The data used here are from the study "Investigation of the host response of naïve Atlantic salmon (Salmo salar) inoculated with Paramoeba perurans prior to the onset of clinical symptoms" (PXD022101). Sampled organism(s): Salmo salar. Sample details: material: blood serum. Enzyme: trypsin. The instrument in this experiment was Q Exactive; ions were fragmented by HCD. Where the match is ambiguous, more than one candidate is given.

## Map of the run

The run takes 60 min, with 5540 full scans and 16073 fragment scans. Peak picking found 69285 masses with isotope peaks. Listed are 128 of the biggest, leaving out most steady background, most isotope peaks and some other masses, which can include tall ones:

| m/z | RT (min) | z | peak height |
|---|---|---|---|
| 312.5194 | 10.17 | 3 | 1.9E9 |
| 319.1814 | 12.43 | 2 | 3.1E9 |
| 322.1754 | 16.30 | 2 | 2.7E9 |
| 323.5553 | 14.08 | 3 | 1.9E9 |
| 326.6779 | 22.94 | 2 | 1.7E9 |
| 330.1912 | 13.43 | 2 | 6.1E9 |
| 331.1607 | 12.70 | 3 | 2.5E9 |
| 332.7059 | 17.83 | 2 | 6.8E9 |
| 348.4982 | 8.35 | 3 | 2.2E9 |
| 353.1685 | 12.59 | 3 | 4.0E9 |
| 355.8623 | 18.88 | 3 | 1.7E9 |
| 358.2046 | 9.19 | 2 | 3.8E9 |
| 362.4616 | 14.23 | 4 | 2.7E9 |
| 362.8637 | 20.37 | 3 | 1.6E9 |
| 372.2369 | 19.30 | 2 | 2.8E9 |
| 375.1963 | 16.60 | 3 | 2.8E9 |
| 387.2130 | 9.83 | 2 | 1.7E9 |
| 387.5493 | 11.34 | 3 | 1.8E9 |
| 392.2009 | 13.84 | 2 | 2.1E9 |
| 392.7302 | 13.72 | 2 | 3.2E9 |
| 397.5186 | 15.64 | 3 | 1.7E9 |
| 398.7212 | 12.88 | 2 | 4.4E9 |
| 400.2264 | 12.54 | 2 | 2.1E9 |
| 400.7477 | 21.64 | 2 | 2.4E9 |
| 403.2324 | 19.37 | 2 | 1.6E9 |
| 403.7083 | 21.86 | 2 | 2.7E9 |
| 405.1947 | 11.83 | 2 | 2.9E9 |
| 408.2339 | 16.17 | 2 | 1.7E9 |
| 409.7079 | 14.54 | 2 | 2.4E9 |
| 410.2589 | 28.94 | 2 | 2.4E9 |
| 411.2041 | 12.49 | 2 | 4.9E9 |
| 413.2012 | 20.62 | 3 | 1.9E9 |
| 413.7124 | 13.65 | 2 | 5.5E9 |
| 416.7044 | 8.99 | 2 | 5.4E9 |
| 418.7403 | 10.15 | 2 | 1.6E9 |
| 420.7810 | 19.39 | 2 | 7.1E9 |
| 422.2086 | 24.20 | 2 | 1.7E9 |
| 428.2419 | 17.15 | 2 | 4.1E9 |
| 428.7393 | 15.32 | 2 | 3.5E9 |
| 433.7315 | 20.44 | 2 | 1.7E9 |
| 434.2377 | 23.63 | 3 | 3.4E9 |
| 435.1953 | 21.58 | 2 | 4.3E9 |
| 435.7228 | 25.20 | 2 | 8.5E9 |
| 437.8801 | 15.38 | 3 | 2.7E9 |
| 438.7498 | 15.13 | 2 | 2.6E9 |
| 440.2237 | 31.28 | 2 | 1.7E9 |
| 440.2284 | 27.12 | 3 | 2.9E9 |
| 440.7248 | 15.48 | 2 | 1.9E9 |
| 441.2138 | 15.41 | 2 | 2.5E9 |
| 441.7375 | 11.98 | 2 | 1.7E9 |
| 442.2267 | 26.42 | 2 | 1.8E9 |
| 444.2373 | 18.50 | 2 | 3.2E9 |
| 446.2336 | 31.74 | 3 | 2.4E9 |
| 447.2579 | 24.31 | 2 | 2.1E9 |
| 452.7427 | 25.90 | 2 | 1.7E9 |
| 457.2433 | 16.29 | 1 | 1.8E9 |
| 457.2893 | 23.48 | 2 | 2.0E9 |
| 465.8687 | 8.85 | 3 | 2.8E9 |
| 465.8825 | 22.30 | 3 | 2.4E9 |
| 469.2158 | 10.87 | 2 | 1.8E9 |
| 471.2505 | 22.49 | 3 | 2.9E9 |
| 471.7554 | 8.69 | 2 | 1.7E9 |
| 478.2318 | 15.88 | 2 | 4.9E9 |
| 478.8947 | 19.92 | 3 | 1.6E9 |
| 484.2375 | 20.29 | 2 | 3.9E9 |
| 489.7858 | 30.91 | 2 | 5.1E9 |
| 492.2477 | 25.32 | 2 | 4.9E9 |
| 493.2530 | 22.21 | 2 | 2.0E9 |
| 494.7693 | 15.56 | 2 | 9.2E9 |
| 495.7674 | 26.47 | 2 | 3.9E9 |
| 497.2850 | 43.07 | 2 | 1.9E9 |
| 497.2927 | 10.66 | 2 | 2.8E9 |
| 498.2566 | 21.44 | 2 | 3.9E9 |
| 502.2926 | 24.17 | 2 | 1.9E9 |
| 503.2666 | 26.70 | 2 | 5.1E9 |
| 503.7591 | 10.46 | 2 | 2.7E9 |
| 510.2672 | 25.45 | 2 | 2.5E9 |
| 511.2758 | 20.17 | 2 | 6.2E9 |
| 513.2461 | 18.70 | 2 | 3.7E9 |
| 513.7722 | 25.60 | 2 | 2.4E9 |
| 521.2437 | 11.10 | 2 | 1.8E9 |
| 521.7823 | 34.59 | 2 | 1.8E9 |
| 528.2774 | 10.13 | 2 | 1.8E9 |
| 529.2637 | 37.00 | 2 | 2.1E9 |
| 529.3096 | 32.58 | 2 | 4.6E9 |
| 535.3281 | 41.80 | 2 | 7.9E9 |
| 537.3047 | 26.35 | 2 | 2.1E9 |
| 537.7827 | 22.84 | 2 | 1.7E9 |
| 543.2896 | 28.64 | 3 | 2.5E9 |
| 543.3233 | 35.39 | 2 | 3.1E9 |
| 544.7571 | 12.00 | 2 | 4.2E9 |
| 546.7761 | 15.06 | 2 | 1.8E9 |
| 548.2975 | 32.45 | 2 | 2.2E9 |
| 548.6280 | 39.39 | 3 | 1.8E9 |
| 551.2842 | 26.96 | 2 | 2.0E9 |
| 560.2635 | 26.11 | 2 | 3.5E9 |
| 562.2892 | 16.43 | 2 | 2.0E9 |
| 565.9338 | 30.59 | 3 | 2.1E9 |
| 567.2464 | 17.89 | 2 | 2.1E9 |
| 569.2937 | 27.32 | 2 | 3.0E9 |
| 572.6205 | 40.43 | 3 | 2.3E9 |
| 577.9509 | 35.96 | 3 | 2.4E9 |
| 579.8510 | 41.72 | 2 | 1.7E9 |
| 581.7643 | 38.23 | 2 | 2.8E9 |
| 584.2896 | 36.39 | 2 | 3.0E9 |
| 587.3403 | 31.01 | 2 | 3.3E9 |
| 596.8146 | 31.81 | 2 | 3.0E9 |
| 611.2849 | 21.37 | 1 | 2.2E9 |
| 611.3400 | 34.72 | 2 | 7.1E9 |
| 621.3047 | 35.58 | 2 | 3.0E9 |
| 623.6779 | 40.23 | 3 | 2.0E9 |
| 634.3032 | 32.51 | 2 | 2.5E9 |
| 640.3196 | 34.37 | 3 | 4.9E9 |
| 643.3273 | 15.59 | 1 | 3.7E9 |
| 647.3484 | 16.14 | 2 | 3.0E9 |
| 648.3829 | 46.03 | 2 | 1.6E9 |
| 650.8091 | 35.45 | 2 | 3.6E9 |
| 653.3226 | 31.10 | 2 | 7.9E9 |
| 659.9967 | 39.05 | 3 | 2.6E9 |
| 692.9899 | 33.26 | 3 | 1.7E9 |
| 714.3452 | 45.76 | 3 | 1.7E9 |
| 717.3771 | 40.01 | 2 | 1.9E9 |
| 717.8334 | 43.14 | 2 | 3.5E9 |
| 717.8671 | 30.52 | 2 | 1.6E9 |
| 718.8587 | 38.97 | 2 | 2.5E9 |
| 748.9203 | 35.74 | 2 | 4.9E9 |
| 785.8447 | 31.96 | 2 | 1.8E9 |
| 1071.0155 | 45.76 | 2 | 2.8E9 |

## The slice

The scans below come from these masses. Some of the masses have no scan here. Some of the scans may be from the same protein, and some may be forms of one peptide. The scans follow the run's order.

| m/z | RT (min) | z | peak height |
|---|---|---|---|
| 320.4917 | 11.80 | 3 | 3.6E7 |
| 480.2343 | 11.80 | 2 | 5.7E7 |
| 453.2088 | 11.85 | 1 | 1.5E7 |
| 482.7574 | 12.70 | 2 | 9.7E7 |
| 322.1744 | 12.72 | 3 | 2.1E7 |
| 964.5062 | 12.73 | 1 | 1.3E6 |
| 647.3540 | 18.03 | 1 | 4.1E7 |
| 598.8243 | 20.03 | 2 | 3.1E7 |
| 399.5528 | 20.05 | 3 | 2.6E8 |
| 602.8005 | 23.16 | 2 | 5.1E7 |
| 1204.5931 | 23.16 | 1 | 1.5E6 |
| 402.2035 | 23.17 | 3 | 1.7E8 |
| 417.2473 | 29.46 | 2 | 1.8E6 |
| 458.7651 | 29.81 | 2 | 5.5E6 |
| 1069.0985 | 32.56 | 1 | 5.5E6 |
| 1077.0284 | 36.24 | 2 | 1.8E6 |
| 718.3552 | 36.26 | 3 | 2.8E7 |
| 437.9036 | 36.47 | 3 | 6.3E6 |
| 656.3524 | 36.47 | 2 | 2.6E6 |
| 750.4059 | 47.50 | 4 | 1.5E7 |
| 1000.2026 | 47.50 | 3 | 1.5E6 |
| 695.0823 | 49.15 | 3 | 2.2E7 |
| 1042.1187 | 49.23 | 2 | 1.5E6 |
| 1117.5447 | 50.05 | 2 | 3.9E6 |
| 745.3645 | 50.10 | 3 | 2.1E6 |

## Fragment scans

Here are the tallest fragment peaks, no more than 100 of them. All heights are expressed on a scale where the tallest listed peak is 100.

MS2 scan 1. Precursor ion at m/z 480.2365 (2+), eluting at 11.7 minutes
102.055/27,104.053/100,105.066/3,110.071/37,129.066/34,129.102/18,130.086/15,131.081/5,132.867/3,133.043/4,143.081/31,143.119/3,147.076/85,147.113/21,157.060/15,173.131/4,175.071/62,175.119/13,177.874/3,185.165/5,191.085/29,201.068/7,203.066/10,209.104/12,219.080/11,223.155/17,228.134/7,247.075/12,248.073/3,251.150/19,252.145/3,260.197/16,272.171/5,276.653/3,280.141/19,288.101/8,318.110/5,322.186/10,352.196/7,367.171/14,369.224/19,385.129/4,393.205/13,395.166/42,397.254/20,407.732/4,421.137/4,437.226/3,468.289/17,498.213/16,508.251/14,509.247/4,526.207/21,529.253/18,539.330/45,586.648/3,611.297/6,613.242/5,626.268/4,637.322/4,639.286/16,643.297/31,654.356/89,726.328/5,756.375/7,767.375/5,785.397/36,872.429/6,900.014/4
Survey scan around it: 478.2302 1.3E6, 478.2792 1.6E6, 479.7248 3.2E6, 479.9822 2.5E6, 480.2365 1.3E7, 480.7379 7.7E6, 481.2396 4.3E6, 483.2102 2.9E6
Peptide call: SSMDAAHIK (99%)
Protein: Complement C5 isoform X1 (c5, A0A1S3PRG9)
Fragment matches:
ion	m/z
imm(M)	104.053
imm(H)	110.071
y1-H2O	129.102
y1-NH3	130.086
AA internal	143.081
a2	147.076
y1	147.113
b2-H2O	157.060
b2	175.071
SM-CO internal	191.085
SM-H2O internal	201.068
AH internal	209.104
SM internal	219.080
HI-CO internal	223.155
MD internal	247.075
HI internal	251.150
y2	260.197
AAH internal	280.141
b3-H2O	288.101
MDA internal	318.110
AHI internal	322.186
y7(2+)	393.205
DAAH internal	395.166
y3	397.254
b4	421.137
y4	468.289
y5	539.330
y6	654.356
y7	785.397
y8	872.429

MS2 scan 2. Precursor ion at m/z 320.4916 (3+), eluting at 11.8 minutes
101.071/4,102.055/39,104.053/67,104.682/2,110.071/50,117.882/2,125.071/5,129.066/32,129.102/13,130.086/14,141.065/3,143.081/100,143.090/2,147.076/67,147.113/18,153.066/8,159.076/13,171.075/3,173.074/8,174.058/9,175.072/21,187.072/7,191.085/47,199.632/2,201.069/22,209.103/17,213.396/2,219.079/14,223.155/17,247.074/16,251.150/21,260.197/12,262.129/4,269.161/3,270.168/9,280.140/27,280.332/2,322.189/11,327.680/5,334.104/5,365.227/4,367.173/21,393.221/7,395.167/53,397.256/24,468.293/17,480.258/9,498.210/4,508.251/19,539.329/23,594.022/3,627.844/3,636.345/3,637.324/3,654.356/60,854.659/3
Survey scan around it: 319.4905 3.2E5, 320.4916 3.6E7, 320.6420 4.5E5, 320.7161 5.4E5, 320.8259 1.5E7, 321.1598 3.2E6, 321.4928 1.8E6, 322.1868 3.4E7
The same neutral mass as scan 1, in a different charge state and at about the same time. Recurring here: that scan's b2, y1, y2, y3, y4, y5 and y6.
Peptide call: SSMDAAHIK (99%)
Protein: Complement C5 isoform X1 (c5, A0A1S3PRG9)
Fragment matches:
ion	m/z
imm(M)	104.053
imm(H)	110.071
y1-H2O	129.102
y1-NH3	130.086
AA internal	143.081
a2	147.076
y1	147.113
DA-CO internal	159.076
b2	175.072
DA internal	187.072
SM-CO internal	191.085
SM-H2O internal	201.069
AH internal	209.103
SM internal	219.079
HI-CO internal	223.155
MD internal	247.074
HI internal	251.150
y2	260.197
y5(2+)	270.168
AAH internal	280.140
AHI internal	322.189
y6(2+)	327.680
SMD internal	334.104
AAHI internal	393.221
DAAH internal	395.167
y3	397.256
y4	468.293
y5	539.329
y6-H2O	636.345
y6-NH3	637.324
y6	654.356

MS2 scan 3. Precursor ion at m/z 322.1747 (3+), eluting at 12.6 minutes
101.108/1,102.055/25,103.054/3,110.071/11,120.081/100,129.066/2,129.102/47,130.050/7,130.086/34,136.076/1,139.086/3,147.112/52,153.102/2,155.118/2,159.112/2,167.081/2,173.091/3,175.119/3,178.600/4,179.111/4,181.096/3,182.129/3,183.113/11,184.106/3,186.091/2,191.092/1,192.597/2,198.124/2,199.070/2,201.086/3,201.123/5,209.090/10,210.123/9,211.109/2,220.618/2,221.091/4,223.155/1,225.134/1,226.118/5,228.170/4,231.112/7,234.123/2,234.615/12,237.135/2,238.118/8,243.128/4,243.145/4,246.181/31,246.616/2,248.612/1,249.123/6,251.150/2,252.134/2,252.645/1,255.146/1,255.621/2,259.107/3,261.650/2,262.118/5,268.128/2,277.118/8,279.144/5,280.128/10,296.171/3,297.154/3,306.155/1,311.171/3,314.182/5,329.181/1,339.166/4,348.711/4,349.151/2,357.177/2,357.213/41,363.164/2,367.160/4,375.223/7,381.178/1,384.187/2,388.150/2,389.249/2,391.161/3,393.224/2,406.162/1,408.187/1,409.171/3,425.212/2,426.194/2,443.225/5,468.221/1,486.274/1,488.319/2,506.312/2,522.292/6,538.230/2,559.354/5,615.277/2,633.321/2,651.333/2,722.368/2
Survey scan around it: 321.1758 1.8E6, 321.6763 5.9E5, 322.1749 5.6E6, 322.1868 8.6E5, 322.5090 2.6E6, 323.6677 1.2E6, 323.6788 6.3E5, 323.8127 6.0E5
Peptide call: NKAEFEVK (99%)
Protein: Complement C5 isoform X1 (c5, A0A1S3PRG9)
Fragment matches:
ion	m/z
imm(K)	101.108
imm(E)	102.055
imm(F)	120.081
y1-H2O	129.102
y1-NH3	130.086
y1	147.112
AE-CO internal	173.091
y3-H2O(2+)	179.111
AE internal	201.086
b2-H2O	225.134
b2-NH3	226.118
y2-H2O	228.170
b2	243.145
y2	246.181
EF-CO internal	249.123
y4-H2O(2+)	252.645
EF-H2O internal	259.107
y4(2+)	261.650
EF internal	277.118
b3-H2O	296.171
b3-NH3	297.154
KAE-H2O internal	311.171
b3	314.182
KAE internal	329.181
y3-H2O	357.213
y3	375.223
EFE-H2O internal	388.150
EFE internal	406.162
b4-H2O	425.212
b4-NH3	426.194
b4	443.225
y4	522.292
y5-H2O	633.321
y5	651.333
y6	722.368

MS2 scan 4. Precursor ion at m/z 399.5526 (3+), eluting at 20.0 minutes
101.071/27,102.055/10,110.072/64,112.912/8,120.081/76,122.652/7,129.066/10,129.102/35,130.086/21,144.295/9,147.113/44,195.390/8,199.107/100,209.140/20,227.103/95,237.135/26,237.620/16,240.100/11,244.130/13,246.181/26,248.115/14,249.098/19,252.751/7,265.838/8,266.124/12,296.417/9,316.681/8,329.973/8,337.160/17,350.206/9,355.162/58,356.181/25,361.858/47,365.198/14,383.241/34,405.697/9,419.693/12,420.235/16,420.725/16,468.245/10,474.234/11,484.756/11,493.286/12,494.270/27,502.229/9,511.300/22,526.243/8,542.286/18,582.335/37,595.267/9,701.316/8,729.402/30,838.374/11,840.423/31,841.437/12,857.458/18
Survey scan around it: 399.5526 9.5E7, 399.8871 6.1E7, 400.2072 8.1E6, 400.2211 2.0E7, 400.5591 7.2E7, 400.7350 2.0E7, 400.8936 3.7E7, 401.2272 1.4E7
Peptide call: IPEQFAQHVK (99%)
Protein: Complement C5 isoform X1 (c5, A0A1S3PRG9)
Fragment matches:
ion	m/z
imm(Q)	101.071
imm(E)	102.055
imm(H)	110.072
imm(F)	120.081
y1-H2O	129.102
y1-NH3	130.086
y1	147.113
y2	246.181
AQH internal	337.160
PEQ internal	355.162
y9(3+)	361.858
y3	383.241
y7-NH3(2+)	420.725
b4	468.245
y8-H2O(2+)	484.756
y4-H2O	493.286
y4-NH3	494.270
PEQF internal	502.229
y4	511.300
y9(2+)	542.286
y5	582.335
y6	729.402
y7	857.458

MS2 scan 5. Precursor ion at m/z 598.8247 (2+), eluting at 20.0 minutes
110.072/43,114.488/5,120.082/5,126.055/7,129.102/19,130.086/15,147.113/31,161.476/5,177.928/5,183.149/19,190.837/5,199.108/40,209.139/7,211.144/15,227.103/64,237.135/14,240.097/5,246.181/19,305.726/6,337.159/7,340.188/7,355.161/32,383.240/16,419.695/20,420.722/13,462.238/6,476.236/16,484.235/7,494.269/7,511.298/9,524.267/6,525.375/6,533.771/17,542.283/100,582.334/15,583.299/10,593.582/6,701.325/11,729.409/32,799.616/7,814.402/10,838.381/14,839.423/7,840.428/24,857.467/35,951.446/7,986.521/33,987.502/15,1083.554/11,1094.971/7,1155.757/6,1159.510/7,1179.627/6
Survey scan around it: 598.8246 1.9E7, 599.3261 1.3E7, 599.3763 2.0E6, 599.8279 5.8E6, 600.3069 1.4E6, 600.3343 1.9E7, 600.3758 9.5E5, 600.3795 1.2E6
Same neutral mass as scan 4, at another charge and at about the same time. Recurring here: scan 4's y1, y2, y3, y4, y5, y6, y7 and y9(2+).
Peptide call: IPEQFAQHVK (99%)
Protein: Complement C5 isoform X1 (c5, A0A1S3PRG9)
Fragment matches:
ion	m/z
imm(H)	110.072
imm(F)	120.082
y1-H2O	129.102
y1-NH3	130.086
y1	147.113
a2	183.149
PE-CO internal	199.108
HV-CO internal	209.139
b2	211.144
PE internal	227.103
HV internal	237.135
y2	246.181
AQH internal	337.159
b3	340.188
PEQ internal	355.161
y3	383.240
y7-NH3(2+)	420.722
b8(2+)	476.236
y4-NH3	494.269
y4	511.298
y9-NH3(2+)	533.771
y9(2+)	542.283
y5	582.334
PEQFAQ internal	701.325
y6	729.409
b7	814.402
y7-NH3	840.428
y7	857.467
y8	986.521
y9	1083.554

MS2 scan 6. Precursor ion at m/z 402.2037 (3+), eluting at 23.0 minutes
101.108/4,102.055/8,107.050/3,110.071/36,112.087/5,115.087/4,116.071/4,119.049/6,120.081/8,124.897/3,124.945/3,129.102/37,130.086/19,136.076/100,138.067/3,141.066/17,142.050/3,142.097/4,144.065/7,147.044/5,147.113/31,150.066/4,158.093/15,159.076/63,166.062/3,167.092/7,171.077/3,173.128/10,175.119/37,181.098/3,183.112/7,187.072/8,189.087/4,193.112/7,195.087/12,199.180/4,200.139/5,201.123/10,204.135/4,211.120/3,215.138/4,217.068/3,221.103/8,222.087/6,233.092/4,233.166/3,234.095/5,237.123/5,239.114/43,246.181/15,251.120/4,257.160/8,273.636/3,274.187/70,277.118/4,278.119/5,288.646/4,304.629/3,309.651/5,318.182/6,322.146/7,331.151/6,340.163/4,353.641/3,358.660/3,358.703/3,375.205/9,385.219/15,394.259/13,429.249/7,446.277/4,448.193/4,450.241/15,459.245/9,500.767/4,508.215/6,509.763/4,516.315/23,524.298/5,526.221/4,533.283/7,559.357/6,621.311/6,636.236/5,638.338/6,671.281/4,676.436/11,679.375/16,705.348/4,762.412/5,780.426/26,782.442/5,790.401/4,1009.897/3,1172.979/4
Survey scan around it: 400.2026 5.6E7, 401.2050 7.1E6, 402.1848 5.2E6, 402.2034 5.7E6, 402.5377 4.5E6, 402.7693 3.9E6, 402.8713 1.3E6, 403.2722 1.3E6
Peptide call: DATHTYLEVR (99%)
Protein: Complement C5 isoform X1 (c5, A0A1S3PRG9)
Fragment matches:
ion	m/z
imm(E)	102.055
imm(H)	110.071
imm(R-NH3)	112.087
imm(Y)	136.076
y1-NH3	158.093
a2	159.076
y1	175.119
b2	187.072
y3-H2O(2+)	193.112
TH-CO internal	211.120
TH-H2O internal	221.103
TH internal	239.114
y2-NH3	257.160
y2	274.187
THT internal	340.163
y3-H2O	385.219
y7-H2O(2+)	450.241
y7(2+)	459.245
y8-H2O(2+)	500.767
b5-H2O	508.215
y8(2+)	509.763
y4	516.315
b5	526.221
b6-H2O	671.281
y5	679.375
y6-H2O	762.412
y6	780.426

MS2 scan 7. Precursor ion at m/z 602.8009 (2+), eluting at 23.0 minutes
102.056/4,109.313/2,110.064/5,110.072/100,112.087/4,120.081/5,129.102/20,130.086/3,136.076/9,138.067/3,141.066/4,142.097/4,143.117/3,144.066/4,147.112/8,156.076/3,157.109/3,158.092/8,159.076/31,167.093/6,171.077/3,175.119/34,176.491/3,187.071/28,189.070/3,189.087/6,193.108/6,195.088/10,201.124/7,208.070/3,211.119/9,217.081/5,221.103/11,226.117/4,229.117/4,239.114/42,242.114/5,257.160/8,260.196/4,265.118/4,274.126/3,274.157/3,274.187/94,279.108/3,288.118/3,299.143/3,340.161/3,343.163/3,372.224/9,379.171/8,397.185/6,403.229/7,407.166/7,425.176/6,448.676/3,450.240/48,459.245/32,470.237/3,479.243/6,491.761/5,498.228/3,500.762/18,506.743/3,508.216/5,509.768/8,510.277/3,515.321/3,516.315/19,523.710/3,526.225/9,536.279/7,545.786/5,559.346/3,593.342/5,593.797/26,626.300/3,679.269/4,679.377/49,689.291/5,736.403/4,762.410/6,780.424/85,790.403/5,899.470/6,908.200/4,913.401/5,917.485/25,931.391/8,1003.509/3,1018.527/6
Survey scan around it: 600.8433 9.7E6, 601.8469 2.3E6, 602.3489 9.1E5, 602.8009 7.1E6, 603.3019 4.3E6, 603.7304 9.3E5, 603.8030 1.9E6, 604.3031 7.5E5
Same neutral mass as scan 6, at another charge and at about the same time. Recurring here: that scan's b5, y1, y2, y4, y5, y6, y7(2+) and y8(2+).
Peptide call: DATHTYLEVR (99%)
Protein: Complement C5 isoform X1 (c5, A0A1S3PRG9)
Fragment matches:
ion	m/z
imm(E)	102.056
imm(H)	110.072
imm(R-NH3)	112.087
imm(Y)	136.076
y1-H2O	157.109
y1-NH3	158.092
a2	159.076
y1	175.119
b2	187.071
EV-CO internal	201.124
TH-CO internal	211.119
TH-H2O internal	221.103
EV internal	229.117
TH internal	239.114
y2-NH3	257.160
TY internal	265.118
y2	274.187
b3	288.118
THT internal	340.161
a4	397.185
y3	403.229
b4-H2O	407.166
b4	425.176
y7-H2O(2+)	450.240
y7(2+)	459.245
a5	498.228
y8-H2O(2+)	500.762
b9-H2O(2+)	506.743
b5-H2O	508.216
y8(2+)	509.768
y4	516.315
b5	526.225
y9-H2O(2+)	536.279
prec-H2O(2+)	593.797
y5	679.377
b6	689.291
y6-H2O	762.410
y6	780.424
y7-H2O	899.470
b8-H2O	913.401
y7	917.485
y8	1018.527

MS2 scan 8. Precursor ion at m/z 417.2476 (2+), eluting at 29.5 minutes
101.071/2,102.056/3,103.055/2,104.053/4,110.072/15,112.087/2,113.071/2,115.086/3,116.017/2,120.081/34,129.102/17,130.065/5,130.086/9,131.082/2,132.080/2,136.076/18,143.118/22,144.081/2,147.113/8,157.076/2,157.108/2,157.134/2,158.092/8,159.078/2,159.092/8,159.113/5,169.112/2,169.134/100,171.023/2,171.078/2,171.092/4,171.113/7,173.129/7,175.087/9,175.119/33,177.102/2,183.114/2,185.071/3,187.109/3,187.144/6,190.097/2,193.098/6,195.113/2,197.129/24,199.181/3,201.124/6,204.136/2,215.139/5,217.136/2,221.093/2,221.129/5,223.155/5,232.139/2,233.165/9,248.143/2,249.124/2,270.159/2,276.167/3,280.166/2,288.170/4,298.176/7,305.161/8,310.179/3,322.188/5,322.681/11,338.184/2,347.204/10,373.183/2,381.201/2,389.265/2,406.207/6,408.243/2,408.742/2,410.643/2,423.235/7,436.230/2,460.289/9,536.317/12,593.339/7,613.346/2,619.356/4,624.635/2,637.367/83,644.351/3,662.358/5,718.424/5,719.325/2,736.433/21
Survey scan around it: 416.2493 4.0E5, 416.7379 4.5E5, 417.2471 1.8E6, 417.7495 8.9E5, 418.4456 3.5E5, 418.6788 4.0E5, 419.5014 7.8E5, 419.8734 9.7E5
Peptide call: PVTLTFR (99%)
Protein: Complement C5 isoform X1 (c5, A0A1S3PRG9)
Fragment matches:
ion	m/z
imm(R-NH3)	112.087
imm(F)	120.081
y1-H2O	157.108
y1-NH3	158.092
a2	169.134
VT-CO internal	173.129
y1	175.119
VT-H2O internal	183.114
TL-CO internal	187.144
b2	197.129
VT internal	201.124
TL internal	215.139
TF-CO internal	221.129
TF internal	249.124
b3-H2O	280.166
b3	298.176
y2-NH3	305.161
y5-H2O(2+)	310.179
y2	322.188
y3-NH3	406.207
prec-H2O(2+)	408.243
prec-H2O(2+) 13C	408.742
y3	423.235
y4	536.317
y5-H2O	619.356
y5	637.367
y6-H2O	718.424
y6	736.433

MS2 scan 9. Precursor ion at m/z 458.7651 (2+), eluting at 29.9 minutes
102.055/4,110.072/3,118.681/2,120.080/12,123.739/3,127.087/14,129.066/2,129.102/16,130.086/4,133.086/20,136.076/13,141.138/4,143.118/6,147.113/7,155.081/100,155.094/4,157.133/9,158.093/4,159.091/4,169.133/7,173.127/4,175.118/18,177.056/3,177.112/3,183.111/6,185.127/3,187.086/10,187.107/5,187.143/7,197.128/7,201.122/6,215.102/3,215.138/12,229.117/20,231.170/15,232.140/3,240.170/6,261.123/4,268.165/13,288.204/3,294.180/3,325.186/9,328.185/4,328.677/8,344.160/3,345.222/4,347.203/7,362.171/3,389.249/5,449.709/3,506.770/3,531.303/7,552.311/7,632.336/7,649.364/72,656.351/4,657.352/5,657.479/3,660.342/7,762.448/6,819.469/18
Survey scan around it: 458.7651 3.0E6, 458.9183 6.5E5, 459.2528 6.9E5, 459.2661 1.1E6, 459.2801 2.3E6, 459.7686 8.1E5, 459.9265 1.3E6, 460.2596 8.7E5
Peptide call: PGLPYTIR (99%)
Protein: Complement C5 isoform X1 (c5, A0A1S3PRG9)
Fragment matches:
ion	m/z
a2	127.087
imm(Y)	136.076
b2	155.081
y1-NH3	158.093
y1	175.118
TI-CO internal	187.143
TI-H2O internal	197.128
TI internal	215.138
a3	240.170
PY internal	261.123
b3	268.165
y2	288.204
y5(2+)	325.186
PYT-H2O internal	344.160
b4-H2O	347.203
PYT internal	362.171
y3	389.249
y4	552.311
y5-NH3	632.336
y5	649.364
y6	762.448
y7	819.469

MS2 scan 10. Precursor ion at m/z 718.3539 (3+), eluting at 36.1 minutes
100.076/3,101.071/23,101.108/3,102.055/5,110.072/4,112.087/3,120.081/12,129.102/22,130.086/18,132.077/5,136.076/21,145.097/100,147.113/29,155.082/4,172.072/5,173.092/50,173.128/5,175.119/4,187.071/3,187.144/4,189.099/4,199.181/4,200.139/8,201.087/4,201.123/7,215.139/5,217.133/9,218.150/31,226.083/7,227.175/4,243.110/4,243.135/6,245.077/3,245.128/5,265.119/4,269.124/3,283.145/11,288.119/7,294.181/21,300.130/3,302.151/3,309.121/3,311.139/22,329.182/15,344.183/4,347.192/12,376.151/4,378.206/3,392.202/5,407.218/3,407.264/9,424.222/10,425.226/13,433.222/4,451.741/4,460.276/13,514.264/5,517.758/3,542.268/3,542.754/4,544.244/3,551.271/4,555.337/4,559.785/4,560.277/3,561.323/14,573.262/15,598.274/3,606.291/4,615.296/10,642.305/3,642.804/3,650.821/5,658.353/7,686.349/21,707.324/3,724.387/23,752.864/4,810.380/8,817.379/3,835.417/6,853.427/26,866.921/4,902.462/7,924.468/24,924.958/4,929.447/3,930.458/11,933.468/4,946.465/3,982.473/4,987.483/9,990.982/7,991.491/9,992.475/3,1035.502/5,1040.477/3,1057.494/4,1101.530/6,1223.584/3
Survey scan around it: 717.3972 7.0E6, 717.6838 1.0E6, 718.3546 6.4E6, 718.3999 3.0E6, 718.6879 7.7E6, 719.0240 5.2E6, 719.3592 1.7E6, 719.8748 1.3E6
Peptide call: TADERLPFGNQAEYTLEAK (99%)
Protein: Complement C5 isoform X1 (c5, A0A1S3PRG9)
Fragment matches:
ion	m/z
imm(Q)	101.071
imm(K)	101.108
imm(E)	102.055
imm(R-NH3)	112.087
imm(F)	120.081
y1-H2O	129.102
y1-NH3	130.086
imm(Y)	136.076
a2	145.097
y1	147.113
b2-H2O	155.082
GN internal	172.072
b2	173.092
AD internal	187.071
TL-CO internal	187.144
y2-H2O	200.139
AE internal	201.087
y2-NH3	201.123
TL internal	215.139
PF-CO internal	217.133
y2	218.150
NQ internal	243.110
LE internal	243.135
DE internal	245.077
PF internal	245.128
YT internal	265.119
b3	288.119
GNQ internal	300.130
PFG internal	302.151
y3-H2O	329.182
TLE internal	344.183
y3	347.192
b7(2+)	392.202
y4	460.276
DERL internal	514.264
y9-H2O(2+)	517.758
b10-H2O(2+)	542.268
b10-NH3(2+)	542.754
b10(2+)	551.271
y5	561.323
b5	573.262
b11-H2O(2+)	606.291
b11(2+)	615.296
b12-NH3(2+)	642.305
b12-NH3(2+) 13C	642.804
b12(2+)	650.821
a6	658.353
b6	686.349
y6	724.387
y7-H2O	835.417
y7	853.427
y8	924.468
y16-NH3(2+)	924.958
b8	930.458
y16(2+)	933.468
y17-NH3(2+)	982.473
b9	987.483
y17(2+)	990.982
y17(2+) 13C	991.491
y9-NH3	1035.502
b10	1101.530
y11	1223.584

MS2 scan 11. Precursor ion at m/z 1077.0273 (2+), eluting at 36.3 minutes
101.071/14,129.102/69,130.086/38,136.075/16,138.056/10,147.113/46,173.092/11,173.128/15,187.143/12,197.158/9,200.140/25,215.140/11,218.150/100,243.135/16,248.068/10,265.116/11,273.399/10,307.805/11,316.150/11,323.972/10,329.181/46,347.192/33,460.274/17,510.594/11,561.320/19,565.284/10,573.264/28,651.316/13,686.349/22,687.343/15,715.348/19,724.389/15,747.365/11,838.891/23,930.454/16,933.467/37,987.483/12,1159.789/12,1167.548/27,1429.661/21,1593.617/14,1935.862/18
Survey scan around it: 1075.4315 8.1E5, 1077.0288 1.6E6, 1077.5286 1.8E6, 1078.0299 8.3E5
The same neutral mass as scan 10, at another charge and at about the same time. Shared peaks include that scan's b9, y1, y2, y3, y4, y5, y6 and y16(2+).
Peptide call: TADERLPFGNQAEYTLEAK (99%)
Protein: Complement C5 isoform X1 (c5, A0A1S3PRG9)
Fragment matches:
ion	m/z
imm(Q)	101.071
y1-H2O	129.102
y1-NH3	130.086
imm(Y)	136.075
y1	147.113
b2	173.092
TL-CO internal	187.143
y2-H2O	200.140
TL internal	215.140
y2	218.150
LE internal	243.135
YT internal	265.116
y3-H2O	329.181
y3	347.192
y4	460.274
y5	561.320
b5	573.264
b6	686.349
b13(2+)	715.348
y6	724.389
b15-NH3(2+)	838.891
b8	930.454
y16(2+)	933.467
b9	987.483
b13	1429.661

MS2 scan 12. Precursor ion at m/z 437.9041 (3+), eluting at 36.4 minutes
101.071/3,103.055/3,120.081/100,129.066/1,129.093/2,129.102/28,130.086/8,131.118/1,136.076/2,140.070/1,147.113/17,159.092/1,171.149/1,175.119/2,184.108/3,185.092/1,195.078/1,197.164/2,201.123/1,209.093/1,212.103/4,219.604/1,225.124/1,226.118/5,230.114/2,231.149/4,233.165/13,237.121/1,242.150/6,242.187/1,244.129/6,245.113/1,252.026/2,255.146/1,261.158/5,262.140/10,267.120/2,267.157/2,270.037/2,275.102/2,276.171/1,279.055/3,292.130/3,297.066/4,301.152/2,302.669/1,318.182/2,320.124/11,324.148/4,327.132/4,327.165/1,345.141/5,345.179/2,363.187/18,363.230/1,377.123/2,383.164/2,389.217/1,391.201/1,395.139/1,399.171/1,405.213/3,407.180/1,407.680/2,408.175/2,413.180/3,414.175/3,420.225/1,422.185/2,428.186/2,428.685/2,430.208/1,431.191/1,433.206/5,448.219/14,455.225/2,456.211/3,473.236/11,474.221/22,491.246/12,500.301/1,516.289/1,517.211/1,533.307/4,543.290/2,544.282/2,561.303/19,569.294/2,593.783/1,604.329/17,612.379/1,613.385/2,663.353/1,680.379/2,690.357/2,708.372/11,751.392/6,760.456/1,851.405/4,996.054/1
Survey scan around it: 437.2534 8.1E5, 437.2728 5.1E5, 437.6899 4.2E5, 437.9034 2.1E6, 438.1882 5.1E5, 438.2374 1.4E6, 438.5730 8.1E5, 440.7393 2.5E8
Peptide call: KN[Deamidated]GFLFIQTDK (98%)
Protein: Complement C5 isoform X1 (c5, A0A1S3PRG9)
Fragment matches:
ion	m/z
imm(Q)	101.071
imm(F)	120.081
y1-H2O	129.102
y1-NH3	130.086
y1	147.113
QT-H2O internal	212.103
b2-H2O	226.118
QT internal	230.114
FL-CO internal	233.165
y4-H2O(2+)	237.121
IQ internal	242.150
b2	244.129
y2-NH3	245.113
FL internal	261.158
y2	262.140
b3	301.152
y5(2+)	302.669
GFL internal	318.182
N[Deamidated]GF internal	320.124
QTD-H2O internal	327.132
QTD internal	345.141
y3-H2O	345.179
y3	363.187
FIQ internal	389.217
a4	420.225
b4-H2O	430.208
b4-NH3	431.191
N[Deamidated]GFL internal	433.206
b4	448.219
y4-H2O	473.236
y4-NH3	474.221
y4	491.246
a5	533.307
b5-H2O	543.290
b5-NH3	544.282
b5	561.303
y5	604.329
a6	680.379
b6-H2O	690.357
b6	708.372
y6	751.392

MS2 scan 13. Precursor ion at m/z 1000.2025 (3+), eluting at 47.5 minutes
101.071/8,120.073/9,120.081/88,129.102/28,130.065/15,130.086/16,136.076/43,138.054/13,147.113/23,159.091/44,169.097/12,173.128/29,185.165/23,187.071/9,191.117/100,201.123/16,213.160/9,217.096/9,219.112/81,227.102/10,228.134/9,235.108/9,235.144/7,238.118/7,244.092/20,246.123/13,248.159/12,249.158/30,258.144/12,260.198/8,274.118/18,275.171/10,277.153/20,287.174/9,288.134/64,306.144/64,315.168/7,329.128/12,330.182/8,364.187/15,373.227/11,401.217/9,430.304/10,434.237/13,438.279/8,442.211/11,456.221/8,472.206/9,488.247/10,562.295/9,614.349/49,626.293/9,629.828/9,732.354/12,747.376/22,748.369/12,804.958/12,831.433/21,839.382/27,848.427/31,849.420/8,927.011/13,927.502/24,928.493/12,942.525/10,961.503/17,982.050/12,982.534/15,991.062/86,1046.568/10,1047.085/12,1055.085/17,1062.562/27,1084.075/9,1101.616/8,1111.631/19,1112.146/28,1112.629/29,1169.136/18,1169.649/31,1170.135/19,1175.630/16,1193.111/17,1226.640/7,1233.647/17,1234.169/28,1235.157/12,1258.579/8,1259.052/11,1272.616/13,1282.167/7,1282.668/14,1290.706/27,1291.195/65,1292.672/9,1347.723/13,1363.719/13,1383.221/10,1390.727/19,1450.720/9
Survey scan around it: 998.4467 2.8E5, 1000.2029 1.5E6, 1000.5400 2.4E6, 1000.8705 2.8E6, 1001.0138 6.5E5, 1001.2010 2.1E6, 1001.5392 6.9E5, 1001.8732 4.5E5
Peptide call: AFSLNEDLQPALRPVTLTFRDPELQK (99%)
Protein: Complement C5 isoform X1 (c5, A0A1S3PRG9)
Fragment matches:
ion	m/z
imm(Q)	101.071
imm(F)	120.081
y1-H2O	129.102
y1-NH3	130.086
y1	147.113
PA internal	169.097
SL-CO internal	173.128
a2	191.117
SL internal	201.123
FS-H2O internal	217.096
b2	219.112
PE internal	227.102
LN internal	228.134
FS internal	235.108
NE internal	244.092
y2-NH3	258.144
y2	275.171
b3-H2O	288.134
b3	306.144
SLN internal	315.168
b4-H2O	401.217
y7-H2O(2+)	434.237
PALR internal	438.279
y5	614.349
y24(3+)	927.502
y16(2+)	942.525
y17-H2O(2+)	982.050
y17-NH3(2+)	982.534
y17(2+)	991.062
y18-NH3(2+)	1046.568
y18(2+)	1055.085
y19(2+)	1111.631
y20(2+)	1169.136
b21(2+)	1193.111
y21(2+)	1233.647
y22-NH3(2+)	1282.167
y22-NH3(2+) 13C	1282.668
y22(2+)	1290.706
y11	1347.723
y24(2+)	1390.727

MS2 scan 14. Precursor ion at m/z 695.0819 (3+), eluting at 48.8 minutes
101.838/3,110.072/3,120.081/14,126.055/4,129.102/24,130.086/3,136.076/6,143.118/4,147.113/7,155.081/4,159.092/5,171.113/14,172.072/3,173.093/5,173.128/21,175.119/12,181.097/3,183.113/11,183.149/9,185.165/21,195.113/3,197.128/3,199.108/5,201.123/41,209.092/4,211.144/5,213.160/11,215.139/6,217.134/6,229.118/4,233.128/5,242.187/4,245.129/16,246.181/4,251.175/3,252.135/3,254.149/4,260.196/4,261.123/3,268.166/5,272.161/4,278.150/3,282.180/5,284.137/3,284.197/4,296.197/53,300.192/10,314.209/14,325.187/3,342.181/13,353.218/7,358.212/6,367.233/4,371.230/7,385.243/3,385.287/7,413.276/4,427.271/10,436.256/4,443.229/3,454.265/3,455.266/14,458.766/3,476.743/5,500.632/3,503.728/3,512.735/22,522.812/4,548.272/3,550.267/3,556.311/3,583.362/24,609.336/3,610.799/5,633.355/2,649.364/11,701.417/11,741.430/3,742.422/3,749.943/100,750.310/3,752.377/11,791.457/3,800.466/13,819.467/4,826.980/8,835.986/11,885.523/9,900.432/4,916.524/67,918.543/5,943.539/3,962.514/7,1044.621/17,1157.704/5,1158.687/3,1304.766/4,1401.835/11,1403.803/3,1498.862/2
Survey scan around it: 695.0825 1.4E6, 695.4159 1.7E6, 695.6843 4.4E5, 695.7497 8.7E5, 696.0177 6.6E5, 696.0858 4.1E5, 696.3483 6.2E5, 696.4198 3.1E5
Relative to scan 9, the neutral mass is about 1166.71 Da heavier. Recurring here: scan 9's y1, y5, y5(2+) and y7.
Peptide call: LSLVATPPFIKPGLPYTIR (99%)
Protein: Complement C5 isoform X1 (c5, A0A1S3PRG9)
Fragment matches:
ion	m/z
imm(F)	120.081
imm(Y)	136.076
VA-CO internal	143.118
PG internal	155.081
VA internal	171.113
AT internal	173.093
a2	173.128
y1	175.119
TP-H2O internal	181.097
b2-H2O	183.113
LP-CO internal	183.149
LV-CO internal	185.165
PP internal	195.113
TI-H2O internal	197.128
TP internal	199.108
b2	201.123
LP internal	211.144
LV internal	213.160
TI internal	215.139
PF-CO internal	217.134
PY-CO internal	233.128
IK internal	242.187
PF internal	245.129
VAT-H2O internal	254.149
PY internal	261.123
PGL internal	268.166
VAT internal	272.161
SLV-H2O internal	282.180
LVA internal	284.197
b3-H2O	296.197
SLV internal	300.192
b3	314.209
y5(2+)	325.187
PPF internal	342.181
PFI internal	358.212
SLVA internal	371.230
LVAT internal	385.243
b4	413.276
TPPF internal	443.229
PPFI internal	455.266
y8(2+)	458.766
y9(2+)	522.812
PPFIK internal	583.362
y5	649.364
y12(2+)	701.417
y13-NH3(2+)	741.430
y13(2+)	749.943
y14-H2O(2+)	791.457
y14(2+)	800.466
y7	819.467
y15-H2O(2+)	826.980
y15(2+)	835.986
y16(2+)	885.523
y8	916.524
y9	1044.621
y10	1157.704
y11	1304.766
y12	1401.835
y13	1498.862

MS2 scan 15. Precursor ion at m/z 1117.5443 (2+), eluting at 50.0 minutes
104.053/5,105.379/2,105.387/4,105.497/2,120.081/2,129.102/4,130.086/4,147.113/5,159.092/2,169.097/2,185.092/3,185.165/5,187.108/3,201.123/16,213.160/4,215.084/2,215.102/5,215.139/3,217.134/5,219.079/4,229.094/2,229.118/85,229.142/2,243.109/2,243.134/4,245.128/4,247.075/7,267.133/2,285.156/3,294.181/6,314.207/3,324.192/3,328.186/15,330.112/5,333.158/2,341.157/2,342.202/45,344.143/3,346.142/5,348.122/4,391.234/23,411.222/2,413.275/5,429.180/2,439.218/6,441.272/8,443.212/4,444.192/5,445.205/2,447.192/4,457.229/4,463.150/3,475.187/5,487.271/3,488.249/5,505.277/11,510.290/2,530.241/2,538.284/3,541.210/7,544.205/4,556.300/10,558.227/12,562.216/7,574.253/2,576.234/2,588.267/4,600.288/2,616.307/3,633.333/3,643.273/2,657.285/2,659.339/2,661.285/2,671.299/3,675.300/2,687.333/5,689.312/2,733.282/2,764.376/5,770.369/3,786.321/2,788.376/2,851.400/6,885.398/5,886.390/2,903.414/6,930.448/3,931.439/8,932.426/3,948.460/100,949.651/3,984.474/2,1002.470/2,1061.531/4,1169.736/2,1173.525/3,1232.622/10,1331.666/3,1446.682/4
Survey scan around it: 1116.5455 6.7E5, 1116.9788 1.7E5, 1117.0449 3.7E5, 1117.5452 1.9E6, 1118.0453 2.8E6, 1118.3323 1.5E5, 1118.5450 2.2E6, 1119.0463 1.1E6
Peptide call: VEIVDMTDVNGIPSMQNPFK (99%)
Protein: Complement C5 isoform X1 (c5, A0A1S3PRG9)
Fragment matches:
ion	m/z
imm(M)	104.053
imm(F)	120.081
y1-H2O	129.102
y1-NH3	130.086
y1	147.113
PS internal	185.092
IV-CO internal	185.165
VD-CO internal	187.108
a2	201.123
IV internal	213.160
VD internal	215.102
EI-CO internal	215.139
PF-CO internal	217.134
SM internal	219.079
b2	229.118
QN internal	243.109
EI internal	243.134
PF internal	245.128
DM internal	247.075
NGI internal	285.156
y2	294.181
a3	314.207
b3-H2O	324.192
IVD internal	328.186
DMT-H2O internal	330.112
b3	342.202
VDM internal	346.142
DMT internal	348.122
y3	391.234
a4	413.275
b4	441.272
PSMQ internal	444.192
VDMT internal	447.192
EIVD internal	457.229
DMTD internal	463.150
y4-NH3	488.249
y4	505.277
b5-H2O	538.284
b5	556.300
y5-NH3	616.307
y5	633.333
a6	659.339
b6	687.333
y6	764.376
b7-H2O	770.369
b7	788.376
y7	851.400
b8-H2O	885.398
b8	903.414
y8-H2O	930.448
y8-NH3	931.439
y8	948.460
b9-H2O	984.474
b9	1002.470
y9	1061.531
b11	1173.525
y11	1232.622
y12	1331.666
y13	1446.682

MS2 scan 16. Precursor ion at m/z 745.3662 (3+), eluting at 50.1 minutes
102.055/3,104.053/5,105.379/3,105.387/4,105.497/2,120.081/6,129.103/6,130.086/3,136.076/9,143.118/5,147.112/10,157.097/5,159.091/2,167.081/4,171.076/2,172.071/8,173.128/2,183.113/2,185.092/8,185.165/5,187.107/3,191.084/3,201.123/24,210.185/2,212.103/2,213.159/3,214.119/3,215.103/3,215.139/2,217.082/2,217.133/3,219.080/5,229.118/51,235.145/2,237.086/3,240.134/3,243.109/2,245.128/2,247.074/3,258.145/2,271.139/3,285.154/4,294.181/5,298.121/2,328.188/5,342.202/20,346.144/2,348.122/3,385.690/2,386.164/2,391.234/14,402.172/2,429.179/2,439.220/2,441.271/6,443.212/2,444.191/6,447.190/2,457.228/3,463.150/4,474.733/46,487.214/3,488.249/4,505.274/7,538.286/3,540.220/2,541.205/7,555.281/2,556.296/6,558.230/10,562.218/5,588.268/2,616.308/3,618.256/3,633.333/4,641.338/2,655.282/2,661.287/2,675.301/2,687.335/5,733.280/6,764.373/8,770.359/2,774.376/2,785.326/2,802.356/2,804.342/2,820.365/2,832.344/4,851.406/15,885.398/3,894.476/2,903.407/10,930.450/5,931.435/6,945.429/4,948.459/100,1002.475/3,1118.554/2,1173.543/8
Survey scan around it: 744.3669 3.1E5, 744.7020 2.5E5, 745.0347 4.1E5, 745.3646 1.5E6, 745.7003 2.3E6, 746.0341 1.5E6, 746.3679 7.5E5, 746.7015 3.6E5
The same neutral mass as scan 15, in a different charge state and at about the same time. Shared peaks include that scan's y1, y2, y3, y4, y5, y6, y7 and y8.
Peptide call: VEIVDMTDVNGIPSMQNPFK (99%)
Protein: Complement C5 isoform X1 (c5, A0A1S3PRG9)
Fragment matches:
ion	m/z
imm(E)	102.055
imm(M)	104.053
imm(F)	120.081
y1-H2O	129.103
y1-NH3	130.086
y1	147.112
PS-CO internal	157.097
PS-H2O internal	167.081
NG internal	172.071
PS internal	185.092
IV-CO internal	185.165
VD-CO internal	187.107
SM-CO internal	191.084
a2	201.123
NP internal	212.103
IV internal	213.159
VN internal	214.119
VD internal	215.103
TD internal	217.082
PF-CO internal	217.133
SM internal	219.080
b2	229.118
QN internal	243.109
PF internal	245.128
DM internal	247.074
VNG internal	271.139
NGI internal	285.154
y2	294.181
IVD internal	328.188
b3	342.202
VDM internal	346.144
DMT internal	348.122
DVNG internal	386.164
y3	391.234
b4	441.271
PSMQ internal	444.191
VDMT internal	447.190
EIVD internal	457.228
DMTD internal	463.150
y8(2+)	474.733
y4-NH3	488.249
y4	505.274
b5-H2O	538.286
b5	556.296
PSMQN internal	558.230
y5-NH3	616.308
y5	633.333
PSMQNP internal	655.282
b6	687.335
y6	764.373
y14(2+)	774.376
y7	851.406
b8-H2O	885.398
b8	903.407
y8-H2O	930.450
y8-NH3	931.435
y8	948.459
b9	1002.475
y10	1118.554
b11	1173.543

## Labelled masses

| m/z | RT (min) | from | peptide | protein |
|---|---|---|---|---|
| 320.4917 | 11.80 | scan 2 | SSMDAAHIK | Complement C5 isoform X1 (A0A1S3PRG9) |
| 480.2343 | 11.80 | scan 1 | SSMDAAHIK | Complement C5 isoform X1 (A0A1S3PRG9) |
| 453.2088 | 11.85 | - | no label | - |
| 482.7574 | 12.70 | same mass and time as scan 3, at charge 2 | NKAEFEVK | Complement C5 isoform X1 (A0A1S3PRG9) |
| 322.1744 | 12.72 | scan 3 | NKAEFEVK | Complement C5 isoform X1 (A0A1S3PRG9) |
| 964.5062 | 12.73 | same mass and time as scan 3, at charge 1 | NKAEFEVK | Complement C5 isoform X1 (A0A1S3PRG9) |
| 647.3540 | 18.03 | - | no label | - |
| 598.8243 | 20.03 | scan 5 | IPEQFAQHVK | Complement C5 isoform X1 (A0A1S3PRG9) |
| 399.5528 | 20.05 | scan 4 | IPEQFAQHVK | Complement C5 isoform X1 (A0A1S3PRG9) |
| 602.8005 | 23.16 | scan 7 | DATHTYLEVR | Complement C5 isoform X1 (A0A1S3PRG9) |
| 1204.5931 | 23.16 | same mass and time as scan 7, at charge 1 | DATHTYLEVR | Complement C5 isoform X1 (A0A1S3PRG9) |
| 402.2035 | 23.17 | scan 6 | DATHTYLEVR | Complement C5 isoform X1 (A0A1S3PRG9) |
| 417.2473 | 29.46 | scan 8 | PVTLTFR | Complement C5 isoform X1 (A0A1S3PRG9) |
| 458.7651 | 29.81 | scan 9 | PGLPYTIR | Complement C5 isoform X1 (A0A1S3PRG9) |
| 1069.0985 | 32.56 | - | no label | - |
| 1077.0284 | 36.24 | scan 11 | TADERLPFGNQAEYTLEAK | Complement C5 isoform X1 (A0A1S3PRG9) |
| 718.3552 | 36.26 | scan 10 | TADERLPFGNQAEYTLEAK | Complement C5 isoform X1 (A0A1S3PRG9) |
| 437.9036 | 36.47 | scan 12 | KN[Deamidated]GFLFIQTDK | Complement C5 isoform X1 (A0A1S3PRG9) |
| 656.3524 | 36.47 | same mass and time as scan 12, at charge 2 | KN[Deamidated]GFLFIQTDK | Complement C5 isoform X1 (A0A1S3PRG9) |
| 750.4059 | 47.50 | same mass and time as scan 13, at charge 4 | AFSLNEDLQPALRPVTLTFRDPELQK | Complement C5 isoform X1 (A0A1S3PRG9) |
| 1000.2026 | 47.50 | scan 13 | AFSLNEDLQPALRPVTLTFRDPELQK | Complement C5 isoform X1 (A0A1S3PRG9) |
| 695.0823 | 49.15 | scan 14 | LSLVATPPFIKPGLPYTIR | Complement C5 isoform X1 (A0A1S3PRG9) |
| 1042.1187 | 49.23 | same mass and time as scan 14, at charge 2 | LSLVATPPFIKPGLPYTIR | Complement C5 isoform X1 (A0A1S3PRG9) |
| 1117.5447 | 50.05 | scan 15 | VEIVDMTDVNGIPSMQNPFK | Complement C5 isoform X1 (A0A1S3PRG9) |
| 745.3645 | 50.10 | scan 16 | VEIVDMTDVNGIPSMQNPFK | Complement C5 isoform X1 (A0A1S3PRG9) |

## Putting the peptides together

- Scans 1, 2, 3, 4, 5, 6, 7, 8, 9, 10, 11, 12, 13, 14, 15 and 16: 11 peptides of Complement C5 isoform X1 (c5, A0A1S3PRG9). These scans cover residues 58-66, 96-115, 121-131, 144-189, 213-220, 352-370 and 441-459 of its 1692 residues.